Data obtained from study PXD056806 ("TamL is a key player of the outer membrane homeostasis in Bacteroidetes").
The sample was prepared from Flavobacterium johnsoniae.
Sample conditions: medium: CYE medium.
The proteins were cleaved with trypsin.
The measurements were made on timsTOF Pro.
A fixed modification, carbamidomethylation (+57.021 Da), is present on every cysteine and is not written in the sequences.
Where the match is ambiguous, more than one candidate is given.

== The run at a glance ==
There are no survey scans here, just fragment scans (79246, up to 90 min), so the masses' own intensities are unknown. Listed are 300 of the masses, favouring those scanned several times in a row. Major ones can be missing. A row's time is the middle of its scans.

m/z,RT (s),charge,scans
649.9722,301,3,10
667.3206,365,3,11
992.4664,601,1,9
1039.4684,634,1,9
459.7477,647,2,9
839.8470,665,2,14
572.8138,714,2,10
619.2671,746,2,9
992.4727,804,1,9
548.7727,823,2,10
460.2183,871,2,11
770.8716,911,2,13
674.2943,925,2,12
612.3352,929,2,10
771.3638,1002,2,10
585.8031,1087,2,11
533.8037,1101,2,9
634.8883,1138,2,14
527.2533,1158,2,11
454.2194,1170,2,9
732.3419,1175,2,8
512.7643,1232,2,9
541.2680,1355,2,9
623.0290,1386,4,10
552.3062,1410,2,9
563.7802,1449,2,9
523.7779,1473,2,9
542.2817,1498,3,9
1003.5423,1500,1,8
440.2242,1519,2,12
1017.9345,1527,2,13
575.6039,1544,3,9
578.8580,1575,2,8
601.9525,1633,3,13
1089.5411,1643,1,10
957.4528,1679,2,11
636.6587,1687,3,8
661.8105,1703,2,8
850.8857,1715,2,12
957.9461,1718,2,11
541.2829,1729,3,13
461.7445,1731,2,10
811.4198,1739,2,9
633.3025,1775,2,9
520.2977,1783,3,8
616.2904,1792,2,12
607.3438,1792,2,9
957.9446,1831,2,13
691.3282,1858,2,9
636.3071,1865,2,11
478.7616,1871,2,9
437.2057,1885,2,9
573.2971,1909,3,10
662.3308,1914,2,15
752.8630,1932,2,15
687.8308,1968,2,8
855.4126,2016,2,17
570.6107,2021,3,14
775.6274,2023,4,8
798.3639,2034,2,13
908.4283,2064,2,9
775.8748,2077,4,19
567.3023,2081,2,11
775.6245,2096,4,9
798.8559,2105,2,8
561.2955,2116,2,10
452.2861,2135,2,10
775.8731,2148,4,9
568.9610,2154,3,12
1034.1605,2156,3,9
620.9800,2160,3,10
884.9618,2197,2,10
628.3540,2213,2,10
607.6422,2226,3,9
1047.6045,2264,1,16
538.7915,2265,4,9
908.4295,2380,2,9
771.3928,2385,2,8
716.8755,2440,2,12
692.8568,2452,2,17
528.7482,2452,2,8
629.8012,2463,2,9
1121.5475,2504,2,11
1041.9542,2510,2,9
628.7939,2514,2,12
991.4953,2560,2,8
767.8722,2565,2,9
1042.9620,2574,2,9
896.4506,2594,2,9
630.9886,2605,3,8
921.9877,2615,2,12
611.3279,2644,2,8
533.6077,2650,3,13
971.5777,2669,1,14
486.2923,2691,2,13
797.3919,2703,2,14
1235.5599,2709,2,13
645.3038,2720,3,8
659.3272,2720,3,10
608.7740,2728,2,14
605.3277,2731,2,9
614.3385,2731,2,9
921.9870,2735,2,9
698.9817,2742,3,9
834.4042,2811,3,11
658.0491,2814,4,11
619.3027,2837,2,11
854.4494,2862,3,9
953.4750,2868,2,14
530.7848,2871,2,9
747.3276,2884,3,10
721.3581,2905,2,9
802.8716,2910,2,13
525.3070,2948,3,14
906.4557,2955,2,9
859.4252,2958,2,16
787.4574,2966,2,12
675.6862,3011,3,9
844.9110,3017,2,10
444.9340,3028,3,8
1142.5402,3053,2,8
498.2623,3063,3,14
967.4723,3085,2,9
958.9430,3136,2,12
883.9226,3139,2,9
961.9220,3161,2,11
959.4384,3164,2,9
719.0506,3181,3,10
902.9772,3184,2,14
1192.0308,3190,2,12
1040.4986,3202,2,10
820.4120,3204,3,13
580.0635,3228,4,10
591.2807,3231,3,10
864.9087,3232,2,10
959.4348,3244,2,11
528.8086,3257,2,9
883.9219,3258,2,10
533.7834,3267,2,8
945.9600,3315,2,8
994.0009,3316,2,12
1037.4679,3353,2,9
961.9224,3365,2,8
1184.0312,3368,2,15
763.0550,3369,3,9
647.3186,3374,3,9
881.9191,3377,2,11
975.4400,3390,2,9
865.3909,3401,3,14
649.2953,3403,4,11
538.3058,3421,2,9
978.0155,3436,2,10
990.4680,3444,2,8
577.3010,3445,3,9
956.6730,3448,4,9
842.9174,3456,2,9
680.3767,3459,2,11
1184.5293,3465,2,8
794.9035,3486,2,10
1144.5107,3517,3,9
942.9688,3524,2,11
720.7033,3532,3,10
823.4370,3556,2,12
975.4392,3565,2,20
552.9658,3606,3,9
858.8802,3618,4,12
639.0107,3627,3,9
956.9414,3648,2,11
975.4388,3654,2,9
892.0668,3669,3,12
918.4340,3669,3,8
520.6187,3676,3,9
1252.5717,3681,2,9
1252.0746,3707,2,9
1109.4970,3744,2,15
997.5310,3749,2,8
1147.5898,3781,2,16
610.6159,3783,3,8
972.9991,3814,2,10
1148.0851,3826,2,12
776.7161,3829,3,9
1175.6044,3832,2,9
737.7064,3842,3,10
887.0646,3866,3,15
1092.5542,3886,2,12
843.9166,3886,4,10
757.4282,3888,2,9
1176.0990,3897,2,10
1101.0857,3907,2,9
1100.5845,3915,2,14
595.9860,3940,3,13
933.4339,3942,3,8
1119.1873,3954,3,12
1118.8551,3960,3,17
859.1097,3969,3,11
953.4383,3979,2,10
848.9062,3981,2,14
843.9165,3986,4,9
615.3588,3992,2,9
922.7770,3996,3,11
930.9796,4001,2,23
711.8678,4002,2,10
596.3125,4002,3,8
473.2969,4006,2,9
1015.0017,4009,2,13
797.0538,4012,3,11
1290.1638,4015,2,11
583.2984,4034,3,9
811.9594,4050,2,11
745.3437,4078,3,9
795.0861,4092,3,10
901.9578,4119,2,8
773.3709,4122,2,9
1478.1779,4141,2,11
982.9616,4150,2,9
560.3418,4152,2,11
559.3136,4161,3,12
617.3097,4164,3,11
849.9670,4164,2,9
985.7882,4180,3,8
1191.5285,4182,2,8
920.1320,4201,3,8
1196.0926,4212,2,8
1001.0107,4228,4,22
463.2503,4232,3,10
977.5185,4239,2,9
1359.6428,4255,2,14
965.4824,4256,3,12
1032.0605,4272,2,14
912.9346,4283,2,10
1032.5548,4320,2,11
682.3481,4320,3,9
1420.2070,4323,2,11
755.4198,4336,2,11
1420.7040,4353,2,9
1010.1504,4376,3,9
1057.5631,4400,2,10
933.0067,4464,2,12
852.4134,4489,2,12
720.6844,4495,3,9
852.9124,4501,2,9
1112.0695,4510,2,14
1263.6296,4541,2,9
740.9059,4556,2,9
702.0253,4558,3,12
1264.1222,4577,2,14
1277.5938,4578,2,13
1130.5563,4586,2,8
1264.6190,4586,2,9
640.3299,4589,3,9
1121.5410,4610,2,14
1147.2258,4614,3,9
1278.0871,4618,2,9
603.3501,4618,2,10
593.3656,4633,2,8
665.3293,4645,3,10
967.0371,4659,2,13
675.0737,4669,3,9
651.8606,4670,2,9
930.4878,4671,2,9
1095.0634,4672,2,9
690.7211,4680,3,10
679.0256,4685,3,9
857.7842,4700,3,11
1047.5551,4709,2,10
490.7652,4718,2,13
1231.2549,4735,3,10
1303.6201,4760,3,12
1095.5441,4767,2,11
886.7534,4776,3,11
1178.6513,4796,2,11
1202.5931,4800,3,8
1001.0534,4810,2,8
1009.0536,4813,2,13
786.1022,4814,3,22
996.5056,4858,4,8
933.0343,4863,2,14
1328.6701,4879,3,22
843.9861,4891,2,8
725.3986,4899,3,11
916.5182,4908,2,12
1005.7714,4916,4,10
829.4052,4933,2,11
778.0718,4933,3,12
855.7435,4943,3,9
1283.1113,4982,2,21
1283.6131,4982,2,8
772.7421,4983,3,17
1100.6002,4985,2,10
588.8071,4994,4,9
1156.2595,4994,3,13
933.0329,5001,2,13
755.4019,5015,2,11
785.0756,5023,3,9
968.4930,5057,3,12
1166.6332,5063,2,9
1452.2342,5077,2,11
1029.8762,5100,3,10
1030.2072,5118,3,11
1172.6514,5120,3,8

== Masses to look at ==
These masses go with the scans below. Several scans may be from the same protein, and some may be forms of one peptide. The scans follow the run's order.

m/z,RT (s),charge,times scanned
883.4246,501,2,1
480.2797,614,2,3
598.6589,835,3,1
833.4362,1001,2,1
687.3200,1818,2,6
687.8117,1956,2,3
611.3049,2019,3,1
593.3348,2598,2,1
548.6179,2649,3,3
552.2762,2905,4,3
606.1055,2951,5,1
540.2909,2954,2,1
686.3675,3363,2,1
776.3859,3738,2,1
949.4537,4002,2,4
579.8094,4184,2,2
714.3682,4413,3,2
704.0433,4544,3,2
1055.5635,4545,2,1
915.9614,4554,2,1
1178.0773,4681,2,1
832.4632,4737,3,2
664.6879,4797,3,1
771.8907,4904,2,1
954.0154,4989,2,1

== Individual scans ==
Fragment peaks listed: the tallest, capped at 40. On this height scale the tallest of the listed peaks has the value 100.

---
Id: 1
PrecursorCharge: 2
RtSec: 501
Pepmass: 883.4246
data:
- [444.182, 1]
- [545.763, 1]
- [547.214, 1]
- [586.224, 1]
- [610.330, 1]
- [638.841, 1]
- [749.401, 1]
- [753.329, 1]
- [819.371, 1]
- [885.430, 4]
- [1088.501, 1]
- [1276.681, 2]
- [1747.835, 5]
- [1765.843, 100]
Sequences that fit: no peptide assigned

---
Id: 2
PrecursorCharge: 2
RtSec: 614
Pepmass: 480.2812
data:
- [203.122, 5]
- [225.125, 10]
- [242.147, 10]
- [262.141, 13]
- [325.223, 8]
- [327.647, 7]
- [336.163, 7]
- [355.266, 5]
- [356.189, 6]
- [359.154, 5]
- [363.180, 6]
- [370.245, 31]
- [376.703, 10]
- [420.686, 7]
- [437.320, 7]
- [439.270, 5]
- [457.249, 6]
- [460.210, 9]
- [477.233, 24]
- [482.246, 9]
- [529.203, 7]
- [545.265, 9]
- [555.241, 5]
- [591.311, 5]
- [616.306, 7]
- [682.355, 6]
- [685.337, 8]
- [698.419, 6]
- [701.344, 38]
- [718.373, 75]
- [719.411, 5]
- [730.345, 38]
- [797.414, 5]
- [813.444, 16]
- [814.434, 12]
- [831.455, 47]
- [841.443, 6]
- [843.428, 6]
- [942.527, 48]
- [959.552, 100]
Sequences that fit:
1. KIQINTDK (prob. 0.99)
Identified fragments: 262.141 y(2); 477.233 y(4); 718.373 y(6); 831.455 y(7); 370.245 b(3); 698.419 b(6); 813.444 b(7); 460.210 y(4)-NH3; 701.344 y(6)-NH3; 814.434 y(7)-NH3; 959.552 parent

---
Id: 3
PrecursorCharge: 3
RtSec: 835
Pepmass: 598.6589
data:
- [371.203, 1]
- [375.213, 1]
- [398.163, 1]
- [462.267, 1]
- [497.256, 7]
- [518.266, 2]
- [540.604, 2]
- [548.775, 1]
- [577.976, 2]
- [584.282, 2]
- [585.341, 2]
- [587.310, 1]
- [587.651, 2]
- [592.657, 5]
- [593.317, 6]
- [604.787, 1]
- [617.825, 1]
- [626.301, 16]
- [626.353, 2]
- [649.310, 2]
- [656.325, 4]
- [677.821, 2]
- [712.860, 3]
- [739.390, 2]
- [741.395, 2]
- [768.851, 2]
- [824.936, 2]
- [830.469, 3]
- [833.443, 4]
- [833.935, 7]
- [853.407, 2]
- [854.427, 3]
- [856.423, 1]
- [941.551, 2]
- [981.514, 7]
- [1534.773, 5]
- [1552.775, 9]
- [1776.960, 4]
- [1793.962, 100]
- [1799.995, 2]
Sequences that fit:
1. KIQINTDKNIEGHQR (prob. 0.99)
Identified fragments: 497.256 y(4); 626.301 y(5); 739.390 y(6); 981.514 y(8); 548.775 y(9)^2+; 656.325 y(11)^2+; 712.860 y(12)^2+; 1552.775 y(13); 518.266 y(13)^3+; 833.443 y(14)^2+; 941.551 b(8); 1534.773 y(13)-H2O; 824.936 y(14)-NH3^2+; 462.267 b(8)-H2O^2+; 592.657 parent-H2O^3+; 1793.962 parent

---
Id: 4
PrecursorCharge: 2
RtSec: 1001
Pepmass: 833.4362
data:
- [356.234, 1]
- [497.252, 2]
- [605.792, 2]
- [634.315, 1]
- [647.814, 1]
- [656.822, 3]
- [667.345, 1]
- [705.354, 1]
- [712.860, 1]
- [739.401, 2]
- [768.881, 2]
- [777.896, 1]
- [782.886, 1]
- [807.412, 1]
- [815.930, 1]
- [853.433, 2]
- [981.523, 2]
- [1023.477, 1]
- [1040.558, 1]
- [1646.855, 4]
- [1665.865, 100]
Compared with scan 3, this peptide measures about 128.10 Da lighter. Shared peaks include scan 3's y(4), y(8) and y(12)^2+.
Sequences that fit:
1. IQINTDKNIEGHQR (prob. 0.90)
Identified fragments: 497.252 y(4); 853.433 y(7); 981.523 y(8); 712.860 y(12)^2+; 1040.558 b(9); 647.814 y(11)-NH3^2+; 667.345 b(6)-H2O

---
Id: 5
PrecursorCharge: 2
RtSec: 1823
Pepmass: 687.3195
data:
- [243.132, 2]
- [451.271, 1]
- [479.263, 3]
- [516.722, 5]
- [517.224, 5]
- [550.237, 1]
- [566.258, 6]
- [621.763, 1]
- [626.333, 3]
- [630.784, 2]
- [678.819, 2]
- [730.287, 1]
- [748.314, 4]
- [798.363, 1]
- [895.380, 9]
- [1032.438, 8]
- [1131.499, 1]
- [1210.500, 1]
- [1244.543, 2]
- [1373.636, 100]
Sequences that fit:
1. IEVHFGDENGEK (prob. 0.99)
Identified fragments: 748.314 y(7); 895.380 y(8); 1032.438 y(9); 516.722 y(9)^2+; 1131.499 y(10); 566.258 y(10)^2+; 630.784 y(11)^2+; 243.132 b(2); 479.263 b(4); 626.333 b(5); 798.363 b(7); 730.287 y(7)-H2O; 621.763 y(11)-H2O^2+; 1210.500 b(11)-NH3; 678.819 parent-NH3^2+; 1373.636 parent; 517.224 y(9)^2+ isotope

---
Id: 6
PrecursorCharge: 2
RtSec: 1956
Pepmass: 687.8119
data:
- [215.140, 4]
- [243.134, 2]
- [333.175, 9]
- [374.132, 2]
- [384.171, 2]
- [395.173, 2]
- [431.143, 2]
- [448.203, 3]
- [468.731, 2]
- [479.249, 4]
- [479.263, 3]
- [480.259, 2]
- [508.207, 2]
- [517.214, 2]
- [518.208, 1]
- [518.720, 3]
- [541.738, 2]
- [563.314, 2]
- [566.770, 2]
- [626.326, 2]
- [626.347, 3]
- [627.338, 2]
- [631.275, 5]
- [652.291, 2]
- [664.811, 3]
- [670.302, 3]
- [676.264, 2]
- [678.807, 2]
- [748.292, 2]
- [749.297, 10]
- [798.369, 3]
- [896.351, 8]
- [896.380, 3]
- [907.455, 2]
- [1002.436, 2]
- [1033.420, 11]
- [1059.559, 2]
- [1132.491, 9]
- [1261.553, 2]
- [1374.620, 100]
Relative to scan 5, this peptide measures about 0.98 Da heavier. Recurring here: that scan's b(2), b(4), b(5) and b(7). Moved by the same mass, divided by the ion's charge: that scan's y(7) to 749.297, y(8) to 896.351, y(9) to 1033.420, y(9)^2+ to 517.214, y(10) to 1132.491.
Sequences that fit:
1. IEVHFGDEN[+0.9840]GEK (prob. 0.99)
Identified fragments: 333.175 y(3); 448.203 y(4); 749.297 y(7); 896.351 y(8); 1033.420 y(9); 517.214 y(9)^2+; 1132.491 y(10); 1261.553 y(11); 631.275 y(11)^2+; 243.134 b(2); 479.263 b(4); 626.326 b(5); 798.369 b(7); 508.207 y(9)-H2O^2+; 215.140 a(2); 678.807 parent-H2O^2+; 1374.620 parent; 431.143 internal EN[+0.9840]GE

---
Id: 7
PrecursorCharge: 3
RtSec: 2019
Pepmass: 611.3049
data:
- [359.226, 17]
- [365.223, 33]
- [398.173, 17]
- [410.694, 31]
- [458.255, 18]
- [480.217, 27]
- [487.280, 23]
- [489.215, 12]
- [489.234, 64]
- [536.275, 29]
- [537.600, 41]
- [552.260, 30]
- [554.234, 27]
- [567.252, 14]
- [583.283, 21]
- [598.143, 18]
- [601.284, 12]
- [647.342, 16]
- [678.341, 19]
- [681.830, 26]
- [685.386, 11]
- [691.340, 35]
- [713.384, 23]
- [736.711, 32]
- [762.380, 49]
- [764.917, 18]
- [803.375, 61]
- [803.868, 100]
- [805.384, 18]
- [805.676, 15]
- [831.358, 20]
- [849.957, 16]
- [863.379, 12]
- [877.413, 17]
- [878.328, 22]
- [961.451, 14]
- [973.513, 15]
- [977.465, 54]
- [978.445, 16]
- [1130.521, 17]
Sequences that fit:
1. LIDQATAIEDDETRNK (prob. 0.90)
Identified fragments: 647.342 y(5); 762.380 y(6); 877.413 y(7); 681.830 y(12)^2+; 803.375 y(14)^2+; 713.384 b(7); 685.386 a(7)

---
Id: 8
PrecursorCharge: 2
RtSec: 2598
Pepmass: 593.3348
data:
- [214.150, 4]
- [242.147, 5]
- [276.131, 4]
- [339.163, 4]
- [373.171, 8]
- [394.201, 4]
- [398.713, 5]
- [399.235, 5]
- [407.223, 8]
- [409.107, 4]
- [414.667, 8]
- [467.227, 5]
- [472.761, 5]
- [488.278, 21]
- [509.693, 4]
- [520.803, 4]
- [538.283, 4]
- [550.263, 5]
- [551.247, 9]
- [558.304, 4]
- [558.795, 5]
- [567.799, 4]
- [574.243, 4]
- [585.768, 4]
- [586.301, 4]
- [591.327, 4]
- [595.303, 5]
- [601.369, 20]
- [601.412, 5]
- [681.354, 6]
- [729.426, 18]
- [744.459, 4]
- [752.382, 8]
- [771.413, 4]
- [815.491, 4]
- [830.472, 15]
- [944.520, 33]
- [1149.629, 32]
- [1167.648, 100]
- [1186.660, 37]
Sequences that fit:
1. QLNTQLALER (prob. 0.99)
Identified fragments: 488.278 y(4); 601.369 y(5); 729.426 y(6); 830.472 y(7); 944.520 y(8); 472.761 y(8)^2+; 242.147 b(2); 399.235 y(3)-H2O; 407.223 y(7)-NH3^2+; 339.163 b(3)-NH3; 681.354 b(6)-NH3; 752.382 b(7)-NH3

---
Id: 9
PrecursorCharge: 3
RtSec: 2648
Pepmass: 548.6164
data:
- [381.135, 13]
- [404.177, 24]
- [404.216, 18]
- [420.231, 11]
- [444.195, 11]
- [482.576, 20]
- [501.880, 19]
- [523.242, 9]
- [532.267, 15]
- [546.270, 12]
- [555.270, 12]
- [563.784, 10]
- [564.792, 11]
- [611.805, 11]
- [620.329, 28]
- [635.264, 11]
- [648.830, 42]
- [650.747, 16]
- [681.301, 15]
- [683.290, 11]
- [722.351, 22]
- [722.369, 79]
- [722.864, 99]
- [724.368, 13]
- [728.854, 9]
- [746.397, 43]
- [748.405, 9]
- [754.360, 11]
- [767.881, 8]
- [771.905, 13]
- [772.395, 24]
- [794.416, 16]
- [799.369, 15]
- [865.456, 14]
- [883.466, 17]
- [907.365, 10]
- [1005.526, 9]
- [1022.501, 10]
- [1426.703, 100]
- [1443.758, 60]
Sequences that fit:
1. TVFGLENHTIQEGAK (prob. 0.99)
Identified fragments: 404.216 y(4); 532.267 y(5); 746.397 y(7); 883.466 y(8); 563.784 y(10)^2+; 620.329 y(11)^2+; 648.830 y(12)^2+; 722.369 y(13)^2+; 771.905 y(14)^2+; 1426.703 b(13); 865.456 y(8)-H2O; 555.270 y(10)-NH3^2+; 611.805 b(11)-H2O^2+

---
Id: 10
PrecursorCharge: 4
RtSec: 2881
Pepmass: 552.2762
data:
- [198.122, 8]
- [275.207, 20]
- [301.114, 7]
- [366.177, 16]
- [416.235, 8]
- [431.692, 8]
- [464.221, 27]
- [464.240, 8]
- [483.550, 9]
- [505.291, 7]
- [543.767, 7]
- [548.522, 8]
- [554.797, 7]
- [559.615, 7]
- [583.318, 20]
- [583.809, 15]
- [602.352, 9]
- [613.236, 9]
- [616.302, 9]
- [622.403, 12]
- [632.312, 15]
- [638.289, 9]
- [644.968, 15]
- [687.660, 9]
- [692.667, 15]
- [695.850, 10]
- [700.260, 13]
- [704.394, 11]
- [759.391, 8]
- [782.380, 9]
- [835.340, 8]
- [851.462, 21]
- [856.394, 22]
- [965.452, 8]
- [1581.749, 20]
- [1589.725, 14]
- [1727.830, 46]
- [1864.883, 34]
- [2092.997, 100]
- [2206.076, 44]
Relative to scan 6, this peptide measures about 831.47 Da heavier. Moved by the same mass: that scan's y(8) to 1727.830 (y(15) here), y(9) to 1864.883 (y(16) here), y(11) to 2092.997 (y(18) here).
Sequences that fit:
1. IEVHFGDENGEKFSLNDKK (prob. 0.99)
Identified fragments: 275.207 y(2); 704.394 y(6); 851.462 y(7); 554.797 y(9)^2+; 583.318 y(10)^2+; 1727.830 y(15); 1864.883 y(16); 2092.997 y(18); 464.221 b(8)^2+; 1589.725 b(14); 695.850 y(12)-H2O^2+; 2206.076 parent; 301.114 internal ENG; 366.177 internal EVH

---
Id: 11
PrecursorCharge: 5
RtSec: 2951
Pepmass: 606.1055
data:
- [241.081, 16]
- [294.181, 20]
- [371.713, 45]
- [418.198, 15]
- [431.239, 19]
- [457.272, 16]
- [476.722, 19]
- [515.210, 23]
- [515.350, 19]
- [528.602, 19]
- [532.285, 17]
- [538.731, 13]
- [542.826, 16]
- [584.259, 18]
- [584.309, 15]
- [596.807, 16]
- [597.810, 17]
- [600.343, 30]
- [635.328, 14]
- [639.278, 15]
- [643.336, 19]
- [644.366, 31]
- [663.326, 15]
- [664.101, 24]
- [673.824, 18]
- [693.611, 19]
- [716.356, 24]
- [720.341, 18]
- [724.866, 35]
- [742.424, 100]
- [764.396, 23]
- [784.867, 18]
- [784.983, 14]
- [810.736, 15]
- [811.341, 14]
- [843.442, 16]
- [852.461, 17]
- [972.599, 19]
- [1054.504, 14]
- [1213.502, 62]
Sequences that fit:
1. MNEEKGDAKPDKFSYSDLTKPLTQQR (prob. 0.60)
Identified fragments: 431.239 y(3); 532.285 y(4); 742.424 y(6); 371.713 y(6)^2+; 542.826 y(9)^2+; 600.343 y(10)^2+

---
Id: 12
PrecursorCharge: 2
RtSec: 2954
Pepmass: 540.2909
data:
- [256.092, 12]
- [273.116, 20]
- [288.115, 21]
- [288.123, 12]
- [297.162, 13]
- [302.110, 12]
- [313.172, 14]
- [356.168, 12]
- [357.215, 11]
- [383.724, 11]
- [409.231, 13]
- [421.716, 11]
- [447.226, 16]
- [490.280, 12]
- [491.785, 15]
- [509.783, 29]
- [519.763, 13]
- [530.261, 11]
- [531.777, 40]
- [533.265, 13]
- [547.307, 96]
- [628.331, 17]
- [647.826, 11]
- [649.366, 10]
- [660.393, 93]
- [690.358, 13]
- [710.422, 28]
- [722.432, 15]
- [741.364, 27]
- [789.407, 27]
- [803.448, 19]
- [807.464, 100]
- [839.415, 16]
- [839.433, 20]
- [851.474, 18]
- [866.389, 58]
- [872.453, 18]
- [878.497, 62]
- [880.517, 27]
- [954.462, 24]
Sequences that fit:
1. NSAFLGTEIK (prob. 0.50)
2. NSAFLGTELK (prob. 0.50)
I/L variants: identical fragment masses.
Identified fragments for the first candidate: 490.280 y(4); 547.307 y(5); 660.393 y(6); 807.464 y(7); 878.497 y(8); 273.116 b(3); 533.265 b(5); 256.092 b(3)-NH3; 531.777 parent-NH3^2+

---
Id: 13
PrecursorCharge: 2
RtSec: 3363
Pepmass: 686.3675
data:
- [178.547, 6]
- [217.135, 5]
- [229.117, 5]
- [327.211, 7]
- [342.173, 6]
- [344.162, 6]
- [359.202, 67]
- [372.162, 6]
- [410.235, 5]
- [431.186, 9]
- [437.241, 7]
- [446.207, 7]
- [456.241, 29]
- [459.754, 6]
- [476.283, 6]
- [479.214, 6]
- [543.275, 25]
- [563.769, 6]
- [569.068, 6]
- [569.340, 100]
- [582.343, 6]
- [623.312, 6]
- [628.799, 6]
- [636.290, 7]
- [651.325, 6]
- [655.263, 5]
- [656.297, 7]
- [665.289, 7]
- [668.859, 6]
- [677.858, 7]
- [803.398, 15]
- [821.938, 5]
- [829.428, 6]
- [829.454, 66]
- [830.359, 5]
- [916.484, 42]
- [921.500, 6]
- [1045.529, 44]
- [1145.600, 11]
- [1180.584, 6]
Sequences that fit:
1. LNVESPYPIPSR (prob. 0.90)
Identified fragments: 359.202 y(3); 569.340 y(5); 829.454 y(7); 916.484 y(8); 1045.529 y(9); 456.241 b(4); 543.275 b(5); 803.398 b(7); 342.173 y(3)-NH3; 1180.584 b(11)-NH3; 677.858 parent-NH3^2+; 229.117 internal VE

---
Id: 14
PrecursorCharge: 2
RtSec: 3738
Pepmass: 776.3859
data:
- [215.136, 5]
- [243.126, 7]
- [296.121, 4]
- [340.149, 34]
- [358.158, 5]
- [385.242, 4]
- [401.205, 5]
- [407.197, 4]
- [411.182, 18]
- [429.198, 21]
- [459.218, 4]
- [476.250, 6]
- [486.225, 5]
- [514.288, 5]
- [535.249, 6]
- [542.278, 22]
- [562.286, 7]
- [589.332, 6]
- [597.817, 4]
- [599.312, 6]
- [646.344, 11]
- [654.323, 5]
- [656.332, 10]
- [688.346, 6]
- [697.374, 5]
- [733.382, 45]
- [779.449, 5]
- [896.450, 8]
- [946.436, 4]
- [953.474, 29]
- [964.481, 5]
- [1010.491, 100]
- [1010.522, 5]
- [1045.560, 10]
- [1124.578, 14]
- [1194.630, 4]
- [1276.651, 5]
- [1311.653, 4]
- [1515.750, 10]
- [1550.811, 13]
Sequences that fit:
1. EIDALGGYSGIVSDR (prob. 0.99)
Identified fragments: 476.250 y(4); 589.332 y(5); 646.344 y(6); 733.382 y(7); 896.450 y(8); 953.474 y(9); 1010.491 y(10); 562.286 y(11)^2+; 1194.630 y(12); 597.817 y(12)^2+; 358.158 b(3); 429.198 b(4); 542.278 b(5); 599.312 b(6); 656.332 b(7); 459.218 y(4)-NH3; 340.149 b(3)-H2O; 411.182 b(4)-H2O; 215.136 a(2); 401.205 a(4); 514.288 a(5)

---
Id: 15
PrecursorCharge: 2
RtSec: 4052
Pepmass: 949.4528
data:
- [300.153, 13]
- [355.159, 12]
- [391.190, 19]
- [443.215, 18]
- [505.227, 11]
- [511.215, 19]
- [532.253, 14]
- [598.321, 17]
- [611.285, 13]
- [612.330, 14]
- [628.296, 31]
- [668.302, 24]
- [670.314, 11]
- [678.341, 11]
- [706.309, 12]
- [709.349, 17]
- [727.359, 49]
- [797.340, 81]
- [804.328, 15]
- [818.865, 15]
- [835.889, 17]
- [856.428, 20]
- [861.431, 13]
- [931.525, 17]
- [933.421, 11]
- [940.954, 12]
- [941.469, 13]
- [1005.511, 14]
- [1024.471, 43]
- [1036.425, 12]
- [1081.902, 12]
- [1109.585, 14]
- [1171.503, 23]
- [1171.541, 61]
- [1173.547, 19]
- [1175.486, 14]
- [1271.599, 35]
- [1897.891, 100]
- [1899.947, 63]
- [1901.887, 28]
Sequences that fit:
1. EVANDVVFNLEYNSER (prob. 0.99)
Identified fragments: 391.190 y(3); 505.227 y(4); 668.302 y(5); 797.340 y(6); 1024.471 y(8); 1171.541 y(9); 300.153 b(3); 628.296 b(6); 727.359 b(7); 511.215 b(5)-H2O; 709.349 b(7)-H2O; 856.428 b(8)-H2O; 940.954 parent-NH3^2+; 1897.891 parent

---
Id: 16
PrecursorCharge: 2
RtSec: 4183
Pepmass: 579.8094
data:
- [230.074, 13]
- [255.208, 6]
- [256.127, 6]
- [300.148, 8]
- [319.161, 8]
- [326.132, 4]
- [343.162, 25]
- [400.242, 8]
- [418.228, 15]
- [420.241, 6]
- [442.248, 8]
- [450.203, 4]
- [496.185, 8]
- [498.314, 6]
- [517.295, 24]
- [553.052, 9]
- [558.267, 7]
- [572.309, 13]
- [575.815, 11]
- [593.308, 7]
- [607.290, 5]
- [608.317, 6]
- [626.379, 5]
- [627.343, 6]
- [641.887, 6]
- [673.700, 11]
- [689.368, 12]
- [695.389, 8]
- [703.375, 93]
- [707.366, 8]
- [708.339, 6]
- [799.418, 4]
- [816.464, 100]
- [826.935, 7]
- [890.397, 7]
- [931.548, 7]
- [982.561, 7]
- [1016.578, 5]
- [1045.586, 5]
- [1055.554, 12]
Sequences that fit:
1. NDILWVVGDK (prob. 0.70)
2. NDIIWVVGDK (prob. 0.25)
I/L variants: identical fragment masses.
Identified fragments for the first candidate: 319.161 y(3); 418.228 y(4); 517.295 y(5); 703.375 y(6); 816.464 y(7); 230.074 b(2); 343.162 b(3); 326.132 b(3)-NH3

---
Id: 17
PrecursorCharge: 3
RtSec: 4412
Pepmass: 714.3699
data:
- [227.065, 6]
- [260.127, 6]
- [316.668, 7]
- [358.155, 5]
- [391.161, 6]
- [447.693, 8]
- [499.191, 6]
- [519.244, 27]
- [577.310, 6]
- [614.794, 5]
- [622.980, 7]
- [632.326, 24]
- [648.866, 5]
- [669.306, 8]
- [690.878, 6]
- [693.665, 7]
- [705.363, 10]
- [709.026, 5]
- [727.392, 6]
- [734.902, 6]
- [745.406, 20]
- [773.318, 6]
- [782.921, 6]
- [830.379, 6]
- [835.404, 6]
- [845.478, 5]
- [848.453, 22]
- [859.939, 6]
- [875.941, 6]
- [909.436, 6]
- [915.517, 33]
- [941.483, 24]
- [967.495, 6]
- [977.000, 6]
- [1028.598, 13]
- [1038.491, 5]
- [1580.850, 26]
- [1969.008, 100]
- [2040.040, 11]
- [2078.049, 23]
Sequences that fit:
1. TASWDISSHQLAVILNEEK (prob. 0.99)
Identified fragments: 519.244 y(4); 632.326 y(5); 316.668 y(5)^2+; 745.406 y(6); 915.517 y(8); 1028.598 y(9); 690.878 y(12)^2+; 1580.850 y(14); 848.453 y(15)^2+; 941.483 y(16)^2+; 1969.008 y(17); 2040.040 y(18); 260.127 b(3); 727.392 y(6)-H2O; 830.379 b(8)-H2O; 859.939 b(16)-H2O^2+

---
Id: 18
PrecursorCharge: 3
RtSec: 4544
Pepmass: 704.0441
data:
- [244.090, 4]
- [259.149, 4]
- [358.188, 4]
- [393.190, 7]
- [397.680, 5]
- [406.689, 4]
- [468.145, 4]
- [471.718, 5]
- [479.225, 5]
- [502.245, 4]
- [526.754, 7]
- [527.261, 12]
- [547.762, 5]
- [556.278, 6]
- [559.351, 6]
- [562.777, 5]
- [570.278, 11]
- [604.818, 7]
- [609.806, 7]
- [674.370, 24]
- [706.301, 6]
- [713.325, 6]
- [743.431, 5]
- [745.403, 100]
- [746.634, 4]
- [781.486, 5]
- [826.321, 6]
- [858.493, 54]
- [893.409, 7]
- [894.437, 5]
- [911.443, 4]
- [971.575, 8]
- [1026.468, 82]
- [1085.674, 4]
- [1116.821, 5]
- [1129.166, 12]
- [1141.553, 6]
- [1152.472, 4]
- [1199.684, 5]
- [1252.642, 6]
Sequences that fit:
1. SPFHNQTVDLLIADGLIEK (prob. 0.90)
Identified fragments: 559.351 y(5); 674.370 y(6); 745.403 y(7); 858.493 y(8); 971.575 y(9); 1199.684 y(11); 406.689 b(7)^2+; 911.443 b(8); 1026.468 b(9); 570.278 b(10)^2+; 1252.642 b(11); 397.680 b(7)-H2O^2+; 893.409 b(8)-H2O

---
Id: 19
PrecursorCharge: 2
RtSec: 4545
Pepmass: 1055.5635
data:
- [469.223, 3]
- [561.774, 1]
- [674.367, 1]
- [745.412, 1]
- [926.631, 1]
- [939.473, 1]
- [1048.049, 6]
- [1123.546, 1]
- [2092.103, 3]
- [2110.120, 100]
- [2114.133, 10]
Sequences that fit:
1. SPFHNQTVDLLIADGLIEK (prob. 0.60)
Identified fragments: 674.367 y(6); 745.412 y(7); 469.223 b(4); 561.774 b(10)-NH3^2+; 2110.120 parent

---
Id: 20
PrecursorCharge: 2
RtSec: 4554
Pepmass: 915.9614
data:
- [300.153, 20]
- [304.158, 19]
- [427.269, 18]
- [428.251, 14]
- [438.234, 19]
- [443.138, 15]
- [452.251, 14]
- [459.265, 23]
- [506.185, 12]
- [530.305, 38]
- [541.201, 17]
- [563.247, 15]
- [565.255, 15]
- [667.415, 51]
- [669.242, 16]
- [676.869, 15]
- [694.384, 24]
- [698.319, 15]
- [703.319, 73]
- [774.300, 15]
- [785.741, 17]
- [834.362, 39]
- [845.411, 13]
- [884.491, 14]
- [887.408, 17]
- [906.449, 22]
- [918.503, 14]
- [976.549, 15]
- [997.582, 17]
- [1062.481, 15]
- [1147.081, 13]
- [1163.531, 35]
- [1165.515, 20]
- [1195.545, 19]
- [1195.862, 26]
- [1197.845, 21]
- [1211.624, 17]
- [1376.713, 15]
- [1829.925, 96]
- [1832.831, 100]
Sequences that fit:
1. AN[+0.9840]IGVLVTEVMPNGMER (prob. 0.40)
2. ANIGVLVTEVMPNGMER picked at isotope +1 (prob. 0.25)
Deamidation and a 13C precursor both add about 1 Da.
Identified fragments for the first candidate: 304.158 y(2); 703.319 y(6); 834.362 y(7); 1062.481 y(9); 1163.531 y(10); 300.153 b(3); 438.234 b(5)-H2O

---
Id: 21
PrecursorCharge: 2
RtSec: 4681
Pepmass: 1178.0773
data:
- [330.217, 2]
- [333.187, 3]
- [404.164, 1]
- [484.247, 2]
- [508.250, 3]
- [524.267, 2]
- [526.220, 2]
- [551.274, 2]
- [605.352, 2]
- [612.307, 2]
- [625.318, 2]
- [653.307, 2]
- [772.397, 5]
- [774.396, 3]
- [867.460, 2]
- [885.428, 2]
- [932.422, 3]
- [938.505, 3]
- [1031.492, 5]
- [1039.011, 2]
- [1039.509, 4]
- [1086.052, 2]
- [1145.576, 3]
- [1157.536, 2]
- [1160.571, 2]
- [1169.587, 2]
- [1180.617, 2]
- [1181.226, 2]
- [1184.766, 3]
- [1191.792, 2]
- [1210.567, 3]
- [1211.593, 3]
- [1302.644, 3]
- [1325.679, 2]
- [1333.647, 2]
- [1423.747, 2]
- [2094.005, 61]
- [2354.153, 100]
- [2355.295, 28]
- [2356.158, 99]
Sequences that fit:
1. LFPGDEICVIGTDAQ[+0.9840]ITEFTK (prob. 0.70)
Identified fragments: 524.267 y(4); 625.318 y(5); 867.460 y(7); 1211.593 y(11); 1423.747 y(13); 772.397 b(7); 932.422 b(8); 1031.492 b(9); 1302.644 b(12); 1039.011 y(19)-H2O^2+; 330.217 a(3)

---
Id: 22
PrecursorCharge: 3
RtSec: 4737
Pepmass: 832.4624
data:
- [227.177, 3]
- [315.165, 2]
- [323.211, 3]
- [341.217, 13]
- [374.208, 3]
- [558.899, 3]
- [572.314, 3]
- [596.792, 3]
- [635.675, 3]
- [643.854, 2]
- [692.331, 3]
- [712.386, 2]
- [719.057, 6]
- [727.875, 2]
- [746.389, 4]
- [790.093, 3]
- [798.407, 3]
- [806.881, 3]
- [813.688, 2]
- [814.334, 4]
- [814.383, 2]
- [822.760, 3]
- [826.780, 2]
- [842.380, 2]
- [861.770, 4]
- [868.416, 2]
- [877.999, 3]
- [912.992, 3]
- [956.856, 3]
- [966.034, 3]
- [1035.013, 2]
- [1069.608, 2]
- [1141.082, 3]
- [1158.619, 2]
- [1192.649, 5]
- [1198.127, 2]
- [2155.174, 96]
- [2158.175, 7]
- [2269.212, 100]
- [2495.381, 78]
Sequences that fit:
1. ILNPESSLILEKNDILWVVGDK (prob. 0.60)
Identified fragments: 1158.619 y(10); 643.854 y(11)^2+; 877.999 y(15)^2+; 2155.174 y(19); 719.057 y(19)^3+; 2269.212 y(20); 227.177 b(2); 341.217 b(3); 912.992 y(16)-NH3^2+; 323.211 b(3)-H2O; 1192.649 b(11)-NH3; 826.780 parent-NH3^3+; 2495.381 parent

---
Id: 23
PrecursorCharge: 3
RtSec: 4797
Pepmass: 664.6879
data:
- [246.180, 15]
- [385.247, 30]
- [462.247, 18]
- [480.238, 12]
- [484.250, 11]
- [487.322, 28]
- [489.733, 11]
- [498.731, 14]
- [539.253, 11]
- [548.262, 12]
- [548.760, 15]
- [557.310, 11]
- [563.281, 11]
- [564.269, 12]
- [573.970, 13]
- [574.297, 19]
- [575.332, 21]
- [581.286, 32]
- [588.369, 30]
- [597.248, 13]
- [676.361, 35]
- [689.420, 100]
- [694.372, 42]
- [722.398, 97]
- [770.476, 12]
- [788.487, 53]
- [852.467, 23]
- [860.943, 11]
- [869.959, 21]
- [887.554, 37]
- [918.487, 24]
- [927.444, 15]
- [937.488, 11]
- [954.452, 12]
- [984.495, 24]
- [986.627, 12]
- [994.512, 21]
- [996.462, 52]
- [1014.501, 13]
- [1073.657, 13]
Sequences that fit: no confident match
Part of the spectrum fits: GVPPPTTSLFGSQFLTWR (3+), giving 462.247 y(3); 575.332 y(4); 722.398 y(5); 937.488 y(7); 994.512 y(8)

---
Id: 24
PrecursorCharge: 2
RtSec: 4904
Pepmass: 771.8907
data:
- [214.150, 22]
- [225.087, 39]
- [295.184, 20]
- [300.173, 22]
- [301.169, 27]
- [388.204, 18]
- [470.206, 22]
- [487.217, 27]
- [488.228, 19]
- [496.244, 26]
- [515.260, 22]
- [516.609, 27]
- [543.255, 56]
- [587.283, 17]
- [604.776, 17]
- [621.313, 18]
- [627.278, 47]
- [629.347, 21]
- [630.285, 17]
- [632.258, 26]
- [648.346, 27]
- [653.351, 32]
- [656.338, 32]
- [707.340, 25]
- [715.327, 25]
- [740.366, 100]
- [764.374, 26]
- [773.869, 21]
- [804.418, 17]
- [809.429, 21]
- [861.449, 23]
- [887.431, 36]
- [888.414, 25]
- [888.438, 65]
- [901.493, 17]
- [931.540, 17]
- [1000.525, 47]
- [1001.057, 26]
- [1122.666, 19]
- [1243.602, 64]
Sequences that fit:
1. LWDQLFIMSDFK (prob. 0.99)
Identified fragments: 496.244 y(4); 627.278 y(5); 740.366 y(6); 887.431 y(7); 1000.525 y(8); 1243.602 y(10); 300.173 b(2); 543.255 b(4); 656.338 b(5); 515.260 a(4)

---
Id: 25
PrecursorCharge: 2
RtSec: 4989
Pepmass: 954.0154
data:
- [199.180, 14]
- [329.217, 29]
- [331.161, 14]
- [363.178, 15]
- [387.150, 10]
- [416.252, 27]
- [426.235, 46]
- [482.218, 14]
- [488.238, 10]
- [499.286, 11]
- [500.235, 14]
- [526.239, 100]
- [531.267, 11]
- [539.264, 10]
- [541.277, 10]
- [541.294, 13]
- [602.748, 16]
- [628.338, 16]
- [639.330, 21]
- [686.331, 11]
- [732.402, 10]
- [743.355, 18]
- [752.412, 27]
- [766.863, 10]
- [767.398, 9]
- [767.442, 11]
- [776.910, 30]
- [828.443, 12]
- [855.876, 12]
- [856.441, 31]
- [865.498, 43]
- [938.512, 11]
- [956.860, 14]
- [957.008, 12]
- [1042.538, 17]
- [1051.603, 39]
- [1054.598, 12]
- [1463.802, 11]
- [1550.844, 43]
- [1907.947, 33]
Sequences that fit:
1. ISGVSPSDISVLLIYMGR (prob. 0.99)
Identified fragments: 363.178 y(3); 526.239 y(4); 639.330 y(5); 752.412 y(6); 865.498 y(7); 1051.603 y(9); 1463.802 y(13); 732.402 y(13)^2+; 1550.844 y(14); 541.294 b(6); 628.338 b(7); 743.355 b(8); 856.441 b(9); 1042.538 b(11); 767.398 y(14)-NH3^2+; 426.235 b(5)-H2O; 828.443 a(9); 331.161 internal SGVS; 387.150 internal SPSD; 500.235 internal PSDIS

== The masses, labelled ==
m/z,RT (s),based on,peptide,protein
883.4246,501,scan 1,unknown,-
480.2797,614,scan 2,KIQINTDK,Ribosomal subunit interface protein (A0A1M5GXE8)
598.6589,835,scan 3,KIQINTDKNIEGHQR,Ribosomal subunit interface protein (A0A1M5GXE8)
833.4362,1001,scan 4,IQINTDKNIEGHQR,Ribosomal subunit interface protein (A0A1M5GXE8)
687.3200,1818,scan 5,IEVHFGDENGEK,Ribosomal subunit interface protein (A0A1M5GXE8)
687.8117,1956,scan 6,IEVHFGDEN[+0.9840]GEK,Ribosomal subunit interface protein (A0A1M5GXE8)
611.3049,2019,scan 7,LIDQATAIEDDETRNK,DUF4290 domain-containing protein (A0A1M5KLC8)
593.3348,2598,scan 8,QLNTQLALER,Caldesmon (A5FB05)
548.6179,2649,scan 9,TVFGLENHTIQEGAK,Amidohydrolase (A5FH47)
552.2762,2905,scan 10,IEVHFGDENGEKFSLNDKK,Ribosomal subunit interface protein (A0A1M5GXE8)
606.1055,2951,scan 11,MNEEKGDAKPDKFSYSDLTKPLTQQR (uncertain),"mnmG, if the peptide is right"
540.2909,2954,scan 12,NSAFLGTEIK (I or L uncertain),Amidohydrolase (A5FH47)
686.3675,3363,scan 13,LNVESPYPIPSR,DUF4290 domain-containing protein (A0A1M5KLC8)
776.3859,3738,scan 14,EIDALGGYSGIVSDR,mnmG
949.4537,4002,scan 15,EVANDVVFNLEYNSER,DUF4290 domain-containing protein (A0A1M5KLC8)
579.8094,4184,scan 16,NDILWVVGDK (I or L uncertain),"Transporter, CPA2 family (A0A1M6WLL9)"
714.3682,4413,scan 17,TASWDISSHQLAVILNEEK,Copper chaperone CopZ (A0A1M5GNC7)
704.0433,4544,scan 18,SPFHNQTVDLLIADGLIEK,Amidohydrolase (A5FH47)
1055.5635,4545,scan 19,SPFHNQTVDLLIADGLIEK (uncertain),"Amidohydrolase (A5FH47), if the peptide is right"
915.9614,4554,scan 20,AN[+0.9840]IGVLVTEVMPNGMER (only a guess),"Caldesmon (A5FB05), if the peptide is right"
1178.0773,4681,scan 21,LFPGDEICVIGTDAQ[+0.9840]ITEFTK (uncertain),"Transporter, CPA2 family (A0A1M6WLL9), if the peptide is right"
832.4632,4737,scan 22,ILNPESSLILEKNDILWVVGDK (uncertain),"Transporter, CPA2 family (A0A1M6WLL9), if the peptide is right"
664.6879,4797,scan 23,unknown,-
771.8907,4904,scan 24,LWDQLFIMSDFK,DUF4290 domain-containing protein (A0A1M5KLC8)
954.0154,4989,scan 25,ISGVSPSDISVLLIYMGR,mnmG

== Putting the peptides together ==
- Scans 2, 3, 4, 5, 6 and 10: 5 peptides of Ribosomal subunit interface protein (SAMN05444388_101605, A0A1M5GXE8). These scans cover residues 2-16 and 39-57 of its 104 residues.
- Scans 7, 13, 15 and 24: 4 peptides of DUF4290 domain-containing protein (SAMN05444388_103114, A0A1M5KLC8). These scans cover residues 8-23, 38-53 and 79-102 of its 238 residues.
- Scans 9, 12 and 18: 3 peptides of Amidohydrolase (Fjoh_2449, A5FH47). These scans cover residues 15-33, 353-367 and 392-401 of its 416 residues. Scan 19 may belong here too.
- Scans 14 and 25: 2 peptides of tRNA uridine 5-carboxymethylaminomethyl modification enzyme MnmG (mnmG, A5FL86). These scans cover residues 61-75 and 606-623 of its 623 residues. Scan 11 may belong here too.